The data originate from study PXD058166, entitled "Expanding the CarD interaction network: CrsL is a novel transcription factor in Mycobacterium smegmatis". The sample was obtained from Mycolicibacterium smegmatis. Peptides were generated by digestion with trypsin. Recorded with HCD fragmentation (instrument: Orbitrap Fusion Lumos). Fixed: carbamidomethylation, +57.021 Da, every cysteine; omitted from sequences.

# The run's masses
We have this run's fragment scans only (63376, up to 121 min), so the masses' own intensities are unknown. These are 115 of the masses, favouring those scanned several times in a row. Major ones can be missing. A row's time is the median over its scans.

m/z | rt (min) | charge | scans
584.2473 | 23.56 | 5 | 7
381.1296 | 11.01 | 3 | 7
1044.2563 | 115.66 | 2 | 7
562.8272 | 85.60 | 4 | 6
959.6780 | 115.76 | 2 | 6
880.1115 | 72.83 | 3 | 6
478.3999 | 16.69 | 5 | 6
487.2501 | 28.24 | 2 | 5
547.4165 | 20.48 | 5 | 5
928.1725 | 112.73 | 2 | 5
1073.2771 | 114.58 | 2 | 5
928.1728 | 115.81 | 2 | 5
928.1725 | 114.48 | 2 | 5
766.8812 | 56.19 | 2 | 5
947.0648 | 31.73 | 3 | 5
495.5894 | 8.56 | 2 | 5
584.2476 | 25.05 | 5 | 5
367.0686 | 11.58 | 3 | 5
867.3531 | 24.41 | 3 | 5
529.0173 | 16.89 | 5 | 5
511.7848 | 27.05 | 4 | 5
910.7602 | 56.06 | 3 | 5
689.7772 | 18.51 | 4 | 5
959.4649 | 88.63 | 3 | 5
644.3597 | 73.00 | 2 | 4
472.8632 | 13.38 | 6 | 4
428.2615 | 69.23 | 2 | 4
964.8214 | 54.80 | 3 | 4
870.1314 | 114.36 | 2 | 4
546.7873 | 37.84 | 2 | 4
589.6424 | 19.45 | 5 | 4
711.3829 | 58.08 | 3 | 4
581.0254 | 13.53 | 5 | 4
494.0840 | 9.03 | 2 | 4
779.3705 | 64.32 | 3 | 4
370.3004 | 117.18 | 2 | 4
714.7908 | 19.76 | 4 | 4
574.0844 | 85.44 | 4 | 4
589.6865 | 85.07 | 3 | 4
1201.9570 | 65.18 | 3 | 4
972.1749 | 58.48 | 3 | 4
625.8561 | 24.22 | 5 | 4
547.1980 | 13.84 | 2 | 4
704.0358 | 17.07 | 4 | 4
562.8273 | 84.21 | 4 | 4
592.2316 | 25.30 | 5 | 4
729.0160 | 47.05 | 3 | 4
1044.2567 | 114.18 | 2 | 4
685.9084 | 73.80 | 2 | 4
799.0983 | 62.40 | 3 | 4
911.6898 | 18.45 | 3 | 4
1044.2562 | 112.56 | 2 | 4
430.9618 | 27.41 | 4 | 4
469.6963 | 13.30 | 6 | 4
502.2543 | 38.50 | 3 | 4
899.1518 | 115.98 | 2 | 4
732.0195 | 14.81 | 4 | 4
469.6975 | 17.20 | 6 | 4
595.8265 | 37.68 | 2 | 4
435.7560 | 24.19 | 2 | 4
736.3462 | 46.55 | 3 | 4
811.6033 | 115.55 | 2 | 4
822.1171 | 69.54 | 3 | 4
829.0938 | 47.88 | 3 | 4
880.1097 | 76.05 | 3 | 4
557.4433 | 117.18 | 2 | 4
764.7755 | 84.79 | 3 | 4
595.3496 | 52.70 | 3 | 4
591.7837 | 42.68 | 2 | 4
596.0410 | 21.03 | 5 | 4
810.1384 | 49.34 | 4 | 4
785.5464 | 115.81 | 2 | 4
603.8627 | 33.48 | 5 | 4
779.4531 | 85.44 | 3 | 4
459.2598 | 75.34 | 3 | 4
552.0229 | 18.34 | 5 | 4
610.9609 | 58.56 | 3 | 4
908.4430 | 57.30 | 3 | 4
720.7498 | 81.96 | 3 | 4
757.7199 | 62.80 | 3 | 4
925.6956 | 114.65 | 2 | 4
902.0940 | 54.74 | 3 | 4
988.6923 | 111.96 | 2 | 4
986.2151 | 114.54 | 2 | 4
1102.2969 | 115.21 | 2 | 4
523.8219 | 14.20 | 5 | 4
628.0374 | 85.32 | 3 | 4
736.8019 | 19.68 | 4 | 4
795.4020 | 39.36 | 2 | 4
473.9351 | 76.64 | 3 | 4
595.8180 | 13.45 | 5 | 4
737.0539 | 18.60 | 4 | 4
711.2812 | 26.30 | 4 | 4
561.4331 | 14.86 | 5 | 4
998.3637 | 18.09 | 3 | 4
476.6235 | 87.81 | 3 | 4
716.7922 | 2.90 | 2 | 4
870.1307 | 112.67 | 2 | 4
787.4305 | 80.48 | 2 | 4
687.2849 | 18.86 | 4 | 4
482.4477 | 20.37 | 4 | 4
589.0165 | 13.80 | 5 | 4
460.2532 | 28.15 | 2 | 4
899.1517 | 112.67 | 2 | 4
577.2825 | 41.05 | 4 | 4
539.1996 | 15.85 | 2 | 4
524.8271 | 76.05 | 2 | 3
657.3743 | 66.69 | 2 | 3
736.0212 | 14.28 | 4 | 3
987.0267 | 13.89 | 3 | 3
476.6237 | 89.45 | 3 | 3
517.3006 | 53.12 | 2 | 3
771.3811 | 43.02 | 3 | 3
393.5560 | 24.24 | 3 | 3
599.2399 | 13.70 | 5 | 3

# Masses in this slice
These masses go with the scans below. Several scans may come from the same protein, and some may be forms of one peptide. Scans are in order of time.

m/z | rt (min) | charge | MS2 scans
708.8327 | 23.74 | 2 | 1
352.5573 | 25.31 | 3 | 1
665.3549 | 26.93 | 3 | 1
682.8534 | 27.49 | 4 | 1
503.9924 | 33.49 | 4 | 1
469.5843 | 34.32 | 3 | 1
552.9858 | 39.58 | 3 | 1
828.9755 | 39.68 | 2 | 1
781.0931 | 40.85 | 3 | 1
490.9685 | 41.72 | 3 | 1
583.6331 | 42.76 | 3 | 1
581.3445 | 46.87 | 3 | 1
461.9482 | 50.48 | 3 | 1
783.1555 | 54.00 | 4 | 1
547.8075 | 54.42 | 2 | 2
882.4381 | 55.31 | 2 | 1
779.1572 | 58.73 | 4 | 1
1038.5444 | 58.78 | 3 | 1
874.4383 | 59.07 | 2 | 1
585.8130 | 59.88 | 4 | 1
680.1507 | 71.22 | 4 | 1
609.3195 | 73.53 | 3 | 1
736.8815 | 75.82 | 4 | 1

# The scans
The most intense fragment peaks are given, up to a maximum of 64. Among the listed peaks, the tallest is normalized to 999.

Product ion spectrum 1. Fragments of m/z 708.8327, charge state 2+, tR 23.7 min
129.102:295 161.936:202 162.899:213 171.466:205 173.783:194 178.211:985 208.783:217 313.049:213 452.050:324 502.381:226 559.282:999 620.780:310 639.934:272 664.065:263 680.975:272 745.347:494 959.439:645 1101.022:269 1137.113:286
Peak identities: y5 559.282 | y7 745.347 | y9 959.439
Leading candidate: LGTDADVADPDATR
Match probability: 0.60
Competing matches: another sequence or form (confidence 0.40)
From: non-specific serine/threonine protein kinase (MSMEG_3677, A0QYJ2), if the peptide is right

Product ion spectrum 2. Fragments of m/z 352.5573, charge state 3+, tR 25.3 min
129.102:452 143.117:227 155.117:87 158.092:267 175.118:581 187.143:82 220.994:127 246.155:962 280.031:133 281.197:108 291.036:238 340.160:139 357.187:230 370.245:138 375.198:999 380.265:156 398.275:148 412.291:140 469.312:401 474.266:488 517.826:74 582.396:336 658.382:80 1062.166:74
Peak identities: a2 143.117 | y1-NH3 158.092 | y1 175.118 | y2 246.155 | b3-H2O 281.197 | y3-H2O 357.187 | y3 375.198 | b4-H2O 380.265 | b4 398.275 | LKVA internal 412.291 | b5 469.312 | y4 474.266 | b6 582.396 | y6 658.382
Leading candidate: GLKVALVEAR
Match probability: 0.99
Competing matches: nothing close
From: Glycerol-3-phosphate dehydrogenase (MSMEG_1736, A0QT70)

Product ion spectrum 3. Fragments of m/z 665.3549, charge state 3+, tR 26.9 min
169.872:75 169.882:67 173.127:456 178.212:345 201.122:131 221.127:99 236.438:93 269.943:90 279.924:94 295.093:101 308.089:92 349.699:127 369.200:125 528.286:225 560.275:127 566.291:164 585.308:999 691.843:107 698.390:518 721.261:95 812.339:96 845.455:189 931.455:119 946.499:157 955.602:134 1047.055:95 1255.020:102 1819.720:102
Peak identities: a2 173.127 | b2 201.122 | y6(2+) 349.699 | y4 528.286 | y10(2+) 566.291 | y5 585.308 | y13-H2O(2+) 691.843 | y6 698.390 | y7 845.455 | y8 946.499
Leading candidate: TVPKPAPGDGQTFLGPQQR
Match probability: 0.90
Competing matches: nothing close
From: Glycerol-3-phosphate dehydrogenase (MSMEG_1736, A0QT70)

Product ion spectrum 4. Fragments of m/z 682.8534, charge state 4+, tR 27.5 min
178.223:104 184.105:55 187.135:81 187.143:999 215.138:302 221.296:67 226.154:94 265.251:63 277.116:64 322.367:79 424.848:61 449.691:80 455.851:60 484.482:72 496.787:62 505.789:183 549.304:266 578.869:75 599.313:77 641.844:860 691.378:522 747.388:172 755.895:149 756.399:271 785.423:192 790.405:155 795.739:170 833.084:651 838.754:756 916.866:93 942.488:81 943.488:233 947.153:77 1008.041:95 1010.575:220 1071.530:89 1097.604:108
Peak identities: a2 187.143 | b2 215.138 | PK internal 226.154 | EF internal 277.116 | y10-H2O(2+) 496.787 | y10(2+) 505.789 | y11(2+) 549.304 | y13(2+) 641.844 | y14(2+) 691.378 | y15-NH3(2+) 747.388 | y15(2+) 755.895 | y15(2+) iso1 756.399 | y8 785.423 | y22(3+) 795.739 | y23(3+) 838.754 | b8 942.488 | y18(2+) 943.488 | y10 1010.575 | b9 1071.530 | y11 1097.604
Leading candidate: TLEENQKVEFEVGQSPKGPQATGVR
Match probability: 0.90
Competing matches: nothing close
From: Probable cold shock protein A (cspA, A0R5E1)

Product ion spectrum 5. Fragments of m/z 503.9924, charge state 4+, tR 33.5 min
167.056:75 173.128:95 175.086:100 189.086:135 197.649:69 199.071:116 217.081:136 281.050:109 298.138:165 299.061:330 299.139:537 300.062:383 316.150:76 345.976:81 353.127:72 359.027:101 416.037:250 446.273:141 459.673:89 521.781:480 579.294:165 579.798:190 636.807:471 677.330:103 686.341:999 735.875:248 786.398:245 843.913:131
Peak identities: DT-CO internal 189.086 | DT-H2O internal 199.071 | DT internal 217.081 | DTV-H2O internal 298.138 | a2 299.139 | DTV internal 316.150 | y4 446.273 | y9(2+) 521.781 | y10(2+) 579.294 | y10(2+) iso1 579.798 | y11(2+) 636.807 | y12-H2O(2+) 677.330 | y12(2+) 686.341 | y13(2+) 735.875 | y14(2+) 786.398 | y15(2+) 843.913
Leading candidate: YYDTVVDDARHTMTVAR
Match probability: 0.99
Competing matches: nothing close
From: Glycerol-3-phosphate dehydrogenase (MSMEG_1736, A0QT70)

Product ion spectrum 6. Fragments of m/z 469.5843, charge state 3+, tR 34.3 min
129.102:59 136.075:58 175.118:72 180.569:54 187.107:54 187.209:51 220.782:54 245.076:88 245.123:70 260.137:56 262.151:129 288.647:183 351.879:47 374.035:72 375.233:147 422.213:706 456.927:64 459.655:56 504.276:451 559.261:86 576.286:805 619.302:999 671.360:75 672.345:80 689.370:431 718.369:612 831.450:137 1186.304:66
Peak identities: y1 175.118 | DE internal 245.076 | y2-NH3 245.123 | b5(2+) 260.137 | y2 262.151 | b6(2+) 288.647 | y3 375.233 | b4 422.213 | y4 504.276 | b6-NH3 559.261 | b6 576.286 | y5 619.302 | b7-H2O 671.360 | b7-NH3 672.345 | b7 689.370 | y6 718.369 | y7 831.450
Leading candidate: HGLNPGLVDELSR
Match probability: 0.99
Competing matches: nothing close
From: Conserved hypothetical membrane protein (MSMEI_2631, I7G960)

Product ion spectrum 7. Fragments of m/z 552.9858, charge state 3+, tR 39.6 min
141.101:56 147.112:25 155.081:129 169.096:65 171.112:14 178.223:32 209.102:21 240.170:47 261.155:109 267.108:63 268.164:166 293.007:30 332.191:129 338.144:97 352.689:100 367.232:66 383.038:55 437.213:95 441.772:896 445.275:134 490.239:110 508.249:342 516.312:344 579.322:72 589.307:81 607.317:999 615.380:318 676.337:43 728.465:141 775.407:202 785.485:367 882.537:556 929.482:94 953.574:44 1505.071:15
Peak identities: PA-CO internal 141.101 | y1 147.112 | PG internal 155.081 | PA internal 169.096 | AV internal 171.112 | HA internal 209.102 | y3 261.155 | b2 267.108 | AVP internal 268.164 | y4 332.191 | b3 338.144 | b7(2+) 352.689 | VAVP internal 367.232 | b4 437.213 | y10(2+) 441.772 | y5 445.275 | b5-H2O 490.239 | b5 508.249 | y6 516.312 | a6 579.322 | b6-H2O 589.307 | b6 607.317 | y7 615.380 | y8 728.465 | b8 775.407 | y9 785.485 | y10 882.537 | b10 929.482 | y11 953.574
Leading candidate: EHAVAVPAPGLVAIAGGK
Match probability: 0.99
Competing matches: nothing close
From: Glycerol-3-phosphate dehydrogenase (MSMEG_1736, A0QT70)

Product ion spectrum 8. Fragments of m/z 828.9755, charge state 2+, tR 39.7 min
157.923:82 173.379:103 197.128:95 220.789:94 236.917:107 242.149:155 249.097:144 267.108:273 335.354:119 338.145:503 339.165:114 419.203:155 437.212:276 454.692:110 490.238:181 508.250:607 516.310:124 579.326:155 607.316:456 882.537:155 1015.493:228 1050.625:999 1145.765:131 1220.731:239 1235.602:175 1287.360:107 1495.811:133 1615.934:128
The same neutral mass as scan 7, in a different charge state and at about the same time. Shared peaks include that scan's b2, b3, b4, b5, b6, y6 and y10.
Peak identities: VP internal 197.128 | AVA internal 242.149 | b2-H2O 249.097 | b2 267.108 | b3 338.145 | b4-H2O 419.203 | b4 437.212 | b5-H2O 490.238 | b5 508.250 | y6 516.310 | a6 579.326 | b6 607.316 | y10 882.537 | y12 1050.625 | y14 1220.731
Leading candidate: EHAVAVPAPGLVAIAGGK
Match probability: 0.90
Competing matches: nothing close
From: Glycerol-3-phosphate dehydrogenase (MSMEG_1736, A0QT70)

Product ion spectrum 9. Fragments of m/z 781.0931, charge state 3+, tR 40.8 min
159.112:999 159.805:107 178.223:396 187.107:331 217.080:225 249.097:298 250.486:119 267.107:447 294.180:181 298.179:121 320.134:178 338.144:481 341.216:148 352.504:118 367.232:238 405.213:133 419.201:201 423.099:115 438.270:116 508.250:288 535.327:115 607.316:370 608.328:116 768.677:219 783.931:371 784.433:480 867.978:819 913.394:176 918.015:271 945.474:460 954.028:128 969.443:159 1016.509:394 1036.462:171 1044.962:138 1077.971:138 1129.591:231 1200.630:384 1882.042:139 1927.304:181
Relative to scan 8, the neutral mass is about 684.32 Da heavier. The peaks in common include scan 8's b2, b3, b5 and b6. Moved by the same mass: scan 8's y6 to 1200.630 (y11 here).
Peak identities: b2-H2O 249.097 | b2 267.107 | b3-H2O 320.134 | b3 338.144 | AVAV internal 341.216 | VAVP internal 367.232 | b4-H2O 419.201 | PGLVA internal 438.270 | b5 508.250 | b6 607.316 | y15(2+) 783.931 | y15(2+) iso1 784.433 | y17(2+) 867.978 | y8 945.474 | y9 1016.509 | y10 1129.591 | y11 1200.630
Leading candidate: EHAVAVPAPGLVAIAGGKYTTYR
Match probability: 0.90
Competing matches: nothing close
From: Glycerol-3-phosphate dehydrogenase (MSMEG_1736, A0QT70)

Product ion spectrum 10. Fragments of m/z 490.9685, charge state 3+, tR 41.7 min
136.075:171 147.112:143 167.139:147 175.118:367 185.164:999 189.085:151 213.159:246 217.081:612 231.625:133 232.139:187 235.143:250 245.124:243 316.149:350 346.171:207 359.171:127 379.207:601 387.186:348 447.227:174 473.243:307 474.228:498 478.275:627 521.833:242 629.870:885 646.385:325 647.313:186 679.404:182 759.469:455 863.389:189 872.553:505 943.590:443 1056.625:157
Peak identities: y1 147.112 | a2 185.164 | SE-CO internal 189.085 | b2 213.159 | SE internal 217.081 | VSE internal 316.149 | SEVA internal 387.186 | y9(2+) 521.833 | y11(2+) 629.870 | y5 646.385 | y12(2+) 679.404 | y6 759.469 | y7 872.553 | y8 943.590
Leading candidate: IVSEVAIILRTEK
Match probability: 0.99
Competing matches: nothing close
From: Glycerol-3-phosphate dehydrogenase (MSMEG_1736, A0QT70)
Looks chimeric with: FDRIDESMVFGR (3+), giving y1 175.118 | y2 232.139 | y3 379.207 | y4 478.275 | b5 647.313 | b7 863.389

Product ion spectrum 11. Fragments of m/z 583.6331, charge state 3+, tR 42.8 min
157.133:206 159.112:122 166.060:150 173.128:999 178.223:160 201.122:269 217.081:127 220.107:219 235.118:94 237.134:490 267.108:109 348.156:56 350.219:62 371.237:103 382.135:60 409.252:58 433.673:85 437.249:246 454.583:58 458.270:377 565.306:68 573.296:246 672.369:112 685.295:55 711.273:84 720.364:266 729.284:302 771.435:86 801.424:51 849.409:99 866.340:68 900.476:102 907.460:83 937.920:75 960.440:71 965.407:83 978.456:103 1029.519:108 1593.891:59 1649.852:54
Peak identities: a2 157.133 | y3 371.237 | y4 458.270 | y5 573.296 | b6 672.369 | y6 720.364 | b7 771.435 | y7 849.409 | b8 900.476 | y8-H2O 960.440 | y8 978.456 | b9 1029.519
Leading candidate: ALDKPFVEEFDSPVR
Match probability: 0.99
Competing matches: nothing close
From: 3-oxoacyl-[acyl-carrier-protein] synthase 2 (MSMEG_1204, A0QRQ7)

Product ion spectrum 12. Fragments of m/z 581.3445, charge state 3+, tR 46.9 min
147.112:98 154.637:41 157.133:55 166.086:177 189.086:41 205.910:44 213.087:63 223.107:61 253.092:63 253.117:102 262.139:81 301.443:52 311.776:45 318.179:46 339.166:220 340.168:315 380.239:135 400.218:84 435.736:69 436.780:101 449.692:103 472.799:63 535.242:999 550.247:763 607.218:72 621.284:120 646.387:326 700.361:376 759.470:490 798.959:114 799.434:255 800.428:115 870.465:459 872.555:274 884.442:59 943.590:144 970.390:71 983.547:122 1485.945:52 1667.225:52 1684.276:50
Relative to scan 10, the neutral mass is about 271.13 Da heavier. Shared peaks include that scan's y1, y5, y6, y7 and y8.
Peak identities: y1 147.112 | y6(2+) 380.239 | b7(2+) 400.218 | b8(2+) 435.736 | y7(2+) 436.780 | y5 646.387 | b6 700.361 | y6 759.470 | b7 799.434 | b8 870.465 | y7 872.555 | y8 943.590 | b9 983.547
Leading candidate: DRIVSEVAIILRTEK
Match probability: 0.90
Competing matches: nothing close
From: Glycerol-3-phosphate dehydrogenase (MSMEG_1736, A0QT70)

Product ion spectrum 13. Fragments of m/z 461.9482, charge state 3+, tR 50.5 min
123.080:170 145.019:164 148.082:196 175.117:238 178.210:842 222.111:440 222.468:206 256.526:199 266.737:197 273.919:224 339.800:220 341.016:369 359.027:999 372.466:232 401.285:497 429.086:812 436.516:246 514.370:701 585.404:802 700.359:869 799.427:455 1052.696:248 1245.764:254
Relative to scan 12, the neutral mass is about 358.19 Da lighter. Recurring here: that scan's b6 and b7. Moved by the same mass: that scan's y6 to 401.285 (y3 here), y7 to 514.370 (y4 here), y8 to 585.404 (y5 here).
Peak identities: y1 175.117 | y3 401.285 | y4 514.370 | y5 585.404 | b6 700.359 | b7 799.427
Leading candidate: DRIVSEVAIILR
Match probability: 0.90
Competing matches: nothing close
From: Glycerol-3-phosphate dehydrogenase (MSMEG_1736, A0QT70)

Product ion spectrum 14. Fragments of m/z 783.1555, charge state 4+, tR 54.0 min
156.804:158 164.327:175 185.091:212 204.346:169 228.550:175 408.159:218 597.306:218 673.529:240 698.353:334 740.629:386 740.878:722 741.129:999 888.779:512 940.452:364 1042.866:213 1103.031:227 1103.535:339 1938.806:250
Peak identities: y5 597.306 | y6 698.353 | y27(4+) 740.629 | y27(4+) iso1 740.878 | y27(4+) iso2 741.129 | y8 940.452 | y20(2+) 1103.031 | y20(2+) iso1 1103.535
Leading candidate: VAPSITEKVPLM[Oxidation]GADGYFALINQTEHVGR
Match probability: 0.60
Competing matches: another sequence or form (confidence 0.40)
From: Glycerol-3-phosphate dehydrogenase (MSMEG_1736, A0QT70), if the peptide is right

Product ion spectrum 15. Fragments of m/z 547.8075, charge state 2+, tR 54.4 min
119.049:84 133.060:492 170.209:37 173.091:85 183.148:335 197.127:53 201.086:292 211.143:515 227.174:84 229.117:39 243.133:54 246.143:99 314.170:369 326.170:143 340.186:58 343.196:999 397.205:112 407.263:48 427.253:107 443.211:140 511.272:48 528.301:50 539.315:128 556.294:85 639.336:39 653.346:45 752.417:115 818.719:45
Peak identities: y1 133.060 | a2 173.091 | PL-CO internal 183.148 | PV internal 197.127 | b2 201.086 | PL internal 211.143 | IL internal 227.174 | y2-NH3 229.117 | EI internal 243.133 | y2 246.143 | b3 314.170 | y3-NH3 326.170 | LEP internal 340.186 | y3 343.196 | PVPL internal 407.263 | b4 427.253 | a5 528.301 | y5 539.315 | b5 556.294 | b6 653.346 | b7 752.417
Leading candidate: AEILEPVPLN
Match probability: 0.99
Competing matches: nothing close
From: Glycerol-3-phosphate dehydrogenase (MSMEG_1736, A0QT70)

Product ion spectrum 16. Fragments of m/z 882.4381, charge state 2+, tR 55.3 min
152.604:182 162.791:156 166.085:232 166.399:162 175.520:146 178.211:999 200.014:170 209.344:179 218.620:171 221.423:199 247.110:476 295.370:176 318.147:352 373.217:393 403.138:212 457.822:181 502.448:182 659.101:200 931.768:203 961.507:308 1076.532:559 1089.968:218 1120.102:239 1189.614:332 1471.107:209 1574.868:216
Peak identities: b2 247.110 | b3 318.147 | y3 373.217 | y9 961.507 | y10 1076.532 | y11 1189.614
Leading candidate: VM[Oxidation]AADAIDAAAEFVPTR
Match probability: 0.90
Competing matches: nothing close
From: Glycerol-3-phosphate dehydrogenase (MSMEG_1736, A0QT70)

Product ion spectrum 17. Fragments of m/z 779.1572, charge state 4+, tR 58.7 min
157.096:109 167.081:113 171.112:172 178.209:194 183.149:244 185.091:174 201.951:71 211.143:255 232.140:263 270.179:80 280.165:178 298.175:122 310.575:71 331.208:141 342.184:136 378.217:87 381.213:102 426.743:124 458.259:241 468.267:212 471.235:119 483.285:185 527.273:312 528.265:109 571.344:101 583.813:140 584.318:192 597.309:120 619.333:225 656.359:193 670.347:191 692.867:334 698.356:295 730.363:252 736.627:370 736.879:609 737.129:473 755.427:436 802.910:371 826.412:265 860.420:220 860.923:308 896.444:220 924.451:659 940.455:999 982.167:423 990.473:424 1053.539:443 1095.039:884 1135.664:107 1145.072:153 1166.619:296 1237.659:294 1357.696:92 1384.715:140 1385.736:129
Peak identities: VG internal 157.096 | PS-H2O internal 167.081 | b2 171.112 | PL-CO internal 183.149 | PS internal 185.091 | PL internal 211.143 | y2 232.140 | PSI-H2O internal 280.165 | PSI internal 298.175 | y3 331.208 | PLM internal 342.184 | TEKV internal 458.259 | y4 468.267 | y9(2+) 527.273 | PSITE internal 528.265 | y10(2+) 583.813 | y10(2+) iso1 584.318 | y5 597.309 | y11(2+) 619.333 | PSITEK internal 656.359 | y12(2+) 692.867 | y6 698.356 | y20(3+) 730.363 | y27(4+) 736.627 | y27(4+) iso1 736.879 | y27(4+) iso2 737.129 | y14(2+) 802.910 | y7 826.412 | y15(2+) 860.420 | y15(2+) iso1 860.923 | y17(2+) 924.451 | y8 940.455 | y9 1053.539 | y20(2+) 1095.039 | b11 1135.664 | y10 1166.619 | y11 1237.659 | y12 1384.715
Leading candidate: VAPSITEKVPLMGADGYFALINQTEHVGR
Match probability: 0.99
Competing matches: nothing close
From: Glycerol-3-phosphate dehydrogenase (MSMEG_1736, A0QT70)

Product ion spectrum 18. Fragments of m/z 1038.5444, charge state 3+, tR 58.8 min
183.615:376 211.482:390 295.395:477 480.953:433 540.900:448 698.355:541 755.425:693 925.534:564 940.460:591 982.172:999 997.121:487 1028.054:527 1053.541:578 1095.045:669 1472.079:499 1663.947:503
Same neutral mass as scan 17, at another charge and at about the same time. Recurring here: that scan's y6, y8, y9 and y20(2+).
Peak identities: y6 698.355 | b9 925.534 | y8 940.460 | y9 1053.541 | y20(2+) 1095.045
Leading candidate: VAPSITEKVPLMGADGYFALINQTEHVGR
Match probability: 0.60
Competing matches: another sequence or form (confidence 0.40)
From: Glycerol-3-phosphate dehydrogenase (MSMEG_1736, A0QT70), if the peptide is right

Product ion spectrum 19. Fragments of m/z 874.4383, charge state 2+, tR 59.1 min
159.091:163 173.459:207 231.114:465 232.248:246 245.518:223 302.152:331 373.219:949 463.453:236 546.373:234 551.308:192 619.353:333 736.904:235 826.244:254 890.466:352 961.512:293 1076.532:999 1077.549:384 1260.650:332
Relative to scan 16, the neutral mass is about 16.00 Da lighter. The peaks in common include scan 16's y3, y9 and y10. Shifted by that mass: that scan's b2 to 231.114, b3 to 302.152.
Peak identities: b2 231.114 | b3 302.152 | y3 373.219 | y5 619.353 | y8 890.466 | y9 961.512 | y10 1076.532 | y12 1260.650
Leading candidate: VMAADAIDAAAEFVPTR
Match probability: 0.99
Competing matches: nothing close
From: Glycerol-3-phosphate dehydrogenase (MSMEG_1736, A0QT70)

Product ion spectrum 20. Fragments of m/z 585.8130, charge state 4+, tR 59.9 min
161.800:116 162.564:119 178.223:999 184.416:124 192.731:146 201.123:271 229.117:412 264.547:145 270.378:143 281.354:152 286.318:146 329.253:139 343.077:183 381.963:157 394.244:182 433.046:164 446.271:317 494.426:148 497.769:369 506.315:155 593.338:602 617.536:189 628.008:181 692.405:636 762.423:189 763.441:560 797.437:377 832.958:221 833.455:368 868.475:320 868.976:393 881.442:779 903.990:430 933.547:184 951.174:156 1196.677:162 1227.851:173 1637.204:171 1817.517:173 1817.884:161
Peak identities: a2 201.123 | b2 229.117 | y14(2+) 797.437 | y15(2+) 832.958 | y15(2+) iso1 833.455 | y16(2+) 868.475 | y16(2+) iso1 868.976 | y17(2+) 903.990
Leading candidate: VEAAYAAAAESALHLEDILARR
Match probability: 0.60
Competing matches: another sequence or form (confidence 0.40)
From: Glycerol-3-phosphate dehydrogenase (MSMEG_1736, A0QT70), if the peptide is right
Looks chimeric with: VGRPDDIAGIAVFLASR (3+), giving y4 446.271 | y5 593.338 | y6 692.405 | y7 763.441 | b9 881.442 | y9 933.547

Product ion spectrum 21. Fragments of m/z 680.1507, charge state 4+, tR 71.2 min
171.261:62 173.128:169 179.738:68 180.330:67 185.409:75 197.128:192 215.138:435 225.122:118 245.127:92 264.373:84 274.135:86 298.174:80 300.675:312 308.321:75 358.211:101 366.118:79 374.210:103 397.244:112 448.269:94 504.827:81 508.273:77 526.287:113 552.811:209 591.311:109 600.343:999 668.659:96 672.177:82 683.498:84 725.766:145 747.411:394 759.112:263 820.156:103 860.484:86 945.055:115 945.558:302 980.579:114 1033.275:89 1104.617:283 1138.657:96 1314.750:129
Peak identities: a2 215.138 | b2-H2O 225.122 | PF internal 245.127 | y5(2+) 300.675 | LPF internal 358.211 | y6(2+) 374.210 | b5-H2O 526.287 | y9(2+) 552.811 | y5 600.343 | y6 747.411 | y20(3+) 759.112 | y16(2+) 945.055 | y17(2+) 980.579 | y9 1104.617 | y11 1314.750
Leading candidate: ELSLTTLAPHLVKPLPFLFPLTNR
Match probability: 0.90
Competing matches: nothing close
From: Glycerol-3-phosphate dehydrogenase (MSMEG_1736, A0QT70)

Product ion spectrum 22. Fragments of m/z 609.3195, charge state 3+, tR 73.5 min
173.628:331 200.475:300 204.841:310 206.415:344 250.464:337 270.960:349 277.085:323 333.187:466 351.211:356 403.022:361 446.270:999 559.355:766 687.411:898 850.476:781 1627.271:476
Peak identities: y3 333.187 | y4 446.270 | y5 559.355 | y6 687.411 | y7 850.476
Leading candidate: ADQYALAATAYQLLTGR
Match probability: 0.90
Competing matches: nothing close
From: non-specific serine/threonine protein kinase (MSMEG_3677, A0QYJ2)

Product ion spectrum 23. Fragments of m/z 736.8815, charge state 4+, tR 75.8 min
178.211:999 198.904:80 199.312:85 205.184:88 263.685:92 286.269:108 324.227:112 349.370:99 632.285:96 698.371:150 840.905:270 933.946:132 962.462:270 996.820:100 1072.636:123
Peak identities: PIL internal 324.227 | b7 698.371 | y15(2+) 840.905 | y16(2+) 933.946 | y17(2+) 962.462
Leading candidate: EVAEVVAPILGWSVEDVDREVATYAAR
Match probability: 0.60
Competing matches: another sequence or form (confidence 0.40)
From: Glycerol-3-phosphate dehydrogenase (MSMEG_1736, A0QT70), if the peptide is right

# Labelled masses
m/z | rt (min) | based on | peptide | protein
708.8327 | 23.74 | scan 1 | LGTDADVADPDATR (uncertain) | non-specific serine/threonine protein kinase (A0QYJ2), if the peptide is right
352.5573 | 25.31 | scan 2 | GLKVALVEAR | Glycerol-3-phosphate dehydrogenase (A0QT70)
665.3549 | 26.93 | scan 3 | TVPKPAPGDGQTFLGPQQR | Glycerol-3-phosphate dehydrogenase (A0QT70)
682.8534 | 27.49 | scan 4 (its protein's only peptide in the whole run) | TLEENQKVEFEVGQSPKGPQATGVR | cspA (rests on one peptide)
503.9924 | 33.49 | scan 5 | YYDTVVDDARHTMTVAR | Glycerol-3-phosphate dehydrogenase (A0QT70)
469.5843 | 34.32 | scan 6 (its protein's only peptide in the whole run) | HGLNPGLVDELSR | Conserved hypothetical membrane protein (I7G960) (rests on one peptide)
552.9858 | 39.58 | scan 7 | EHAVAVPAPGLVAIAGGK | Glycerol-3-phosphate dehydrogenase (A0QT70)
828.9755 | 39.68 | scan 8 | EHAVAVPAPGLVAIAGGK | Glycerol-3-phosphate dehydrogenase (A0QT70)
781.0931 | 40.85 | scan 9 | EHAVAVPAPGLVAIAGGKYTTYR | Glycerol-3-phosphate dehydrogenase (A0QT70)
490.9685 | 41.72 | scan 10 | IVSEVAIILRTEK | Glycerol-3-phosphate dehydrogenase (A0QT70)
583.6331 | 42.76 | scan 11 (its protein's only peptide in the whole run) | ALDKPFVEEFDSPVR | 3-oxoacyl-[acyl-carrier-protein] synthase 2 (A0QRQ7) (rests on one peptide)
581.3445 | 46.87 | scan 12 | DRIVSEVAIILRTEK | Glycerol-3-phosphate dehydrogenase (A0QT70)
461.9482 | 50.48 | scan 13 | DRIVSEVAIILR | Glycerol-3-phosphate dehydrogenase (A0QT70)
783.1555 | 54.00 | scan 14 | VAPSITEKVPLM[Oxidation]GADGYFALINQTEHVGR (uncertain) | Glycerol-3-phosphate dehydrogenase (A0QT70), if the peptide is right
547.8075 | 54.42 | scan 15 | AEILEPVPLN | Glycerol-3-phosphate dehydrogenase (A0QT70)
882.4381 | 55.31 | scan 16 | VM[Oxidation]AADAIDAAAEFVPTR | Glycerol-3-phosphate dehydrogenase (A0QT70)
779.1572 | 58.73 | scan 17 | VAPSITEKVPLMGADGYFALINQTEHVGR | Glycerol-3-phosphate dehydrogenase (A0QT70)
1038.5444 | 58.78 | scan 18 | VAPSITEKVPLMGADGYFALINQTEHVGR (uncertain) | Glycerol-3-phosphate dehydrogenase (A0QT70), if the peptide is right
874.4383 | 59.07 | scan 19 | VMAADAIDAAAEFVPTR | Glycerol-3-phosphate dehydrogenase (A0QT70)
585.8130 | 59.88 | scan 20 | VEAAYAAAAESALHLEDILARR (uncertain) | Glycerol-3-phosphate dehydrogenase (A0QT70), if the peptide is right
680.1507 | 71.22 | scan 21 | ELSLTTLAPHLVKPLPFLFPLTNR | Glycerol-3-phosphate dehydrogenase (A0QT70)
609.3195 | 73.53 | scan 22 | ADQYALAATAYQLLTGR | non-specific serine/threonine protein kinase (A0QYJ2)
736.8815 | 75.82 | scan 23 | EVAEVVAPILGWSVEDVDREVATYAAR (uncertain) | Glycerol-3-phosphate dehydrogenase (A0QT70), if the peptide is right

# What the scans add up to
- Scans 2, 3, 5, 7, 8, 9, 10, 12, 13, 15, 16, 17, 19 and 21: 12 peptides of Glycerol-3-phosphate dehydrogenase (MSMEG_1736, A0QT70). These scans cover residues 2-20, 54-63, 100-123, 175-191, 273-287, 366-434 and 572-581 of its 581 residues. Scans 14, 18, 20 and 23 may belong here too.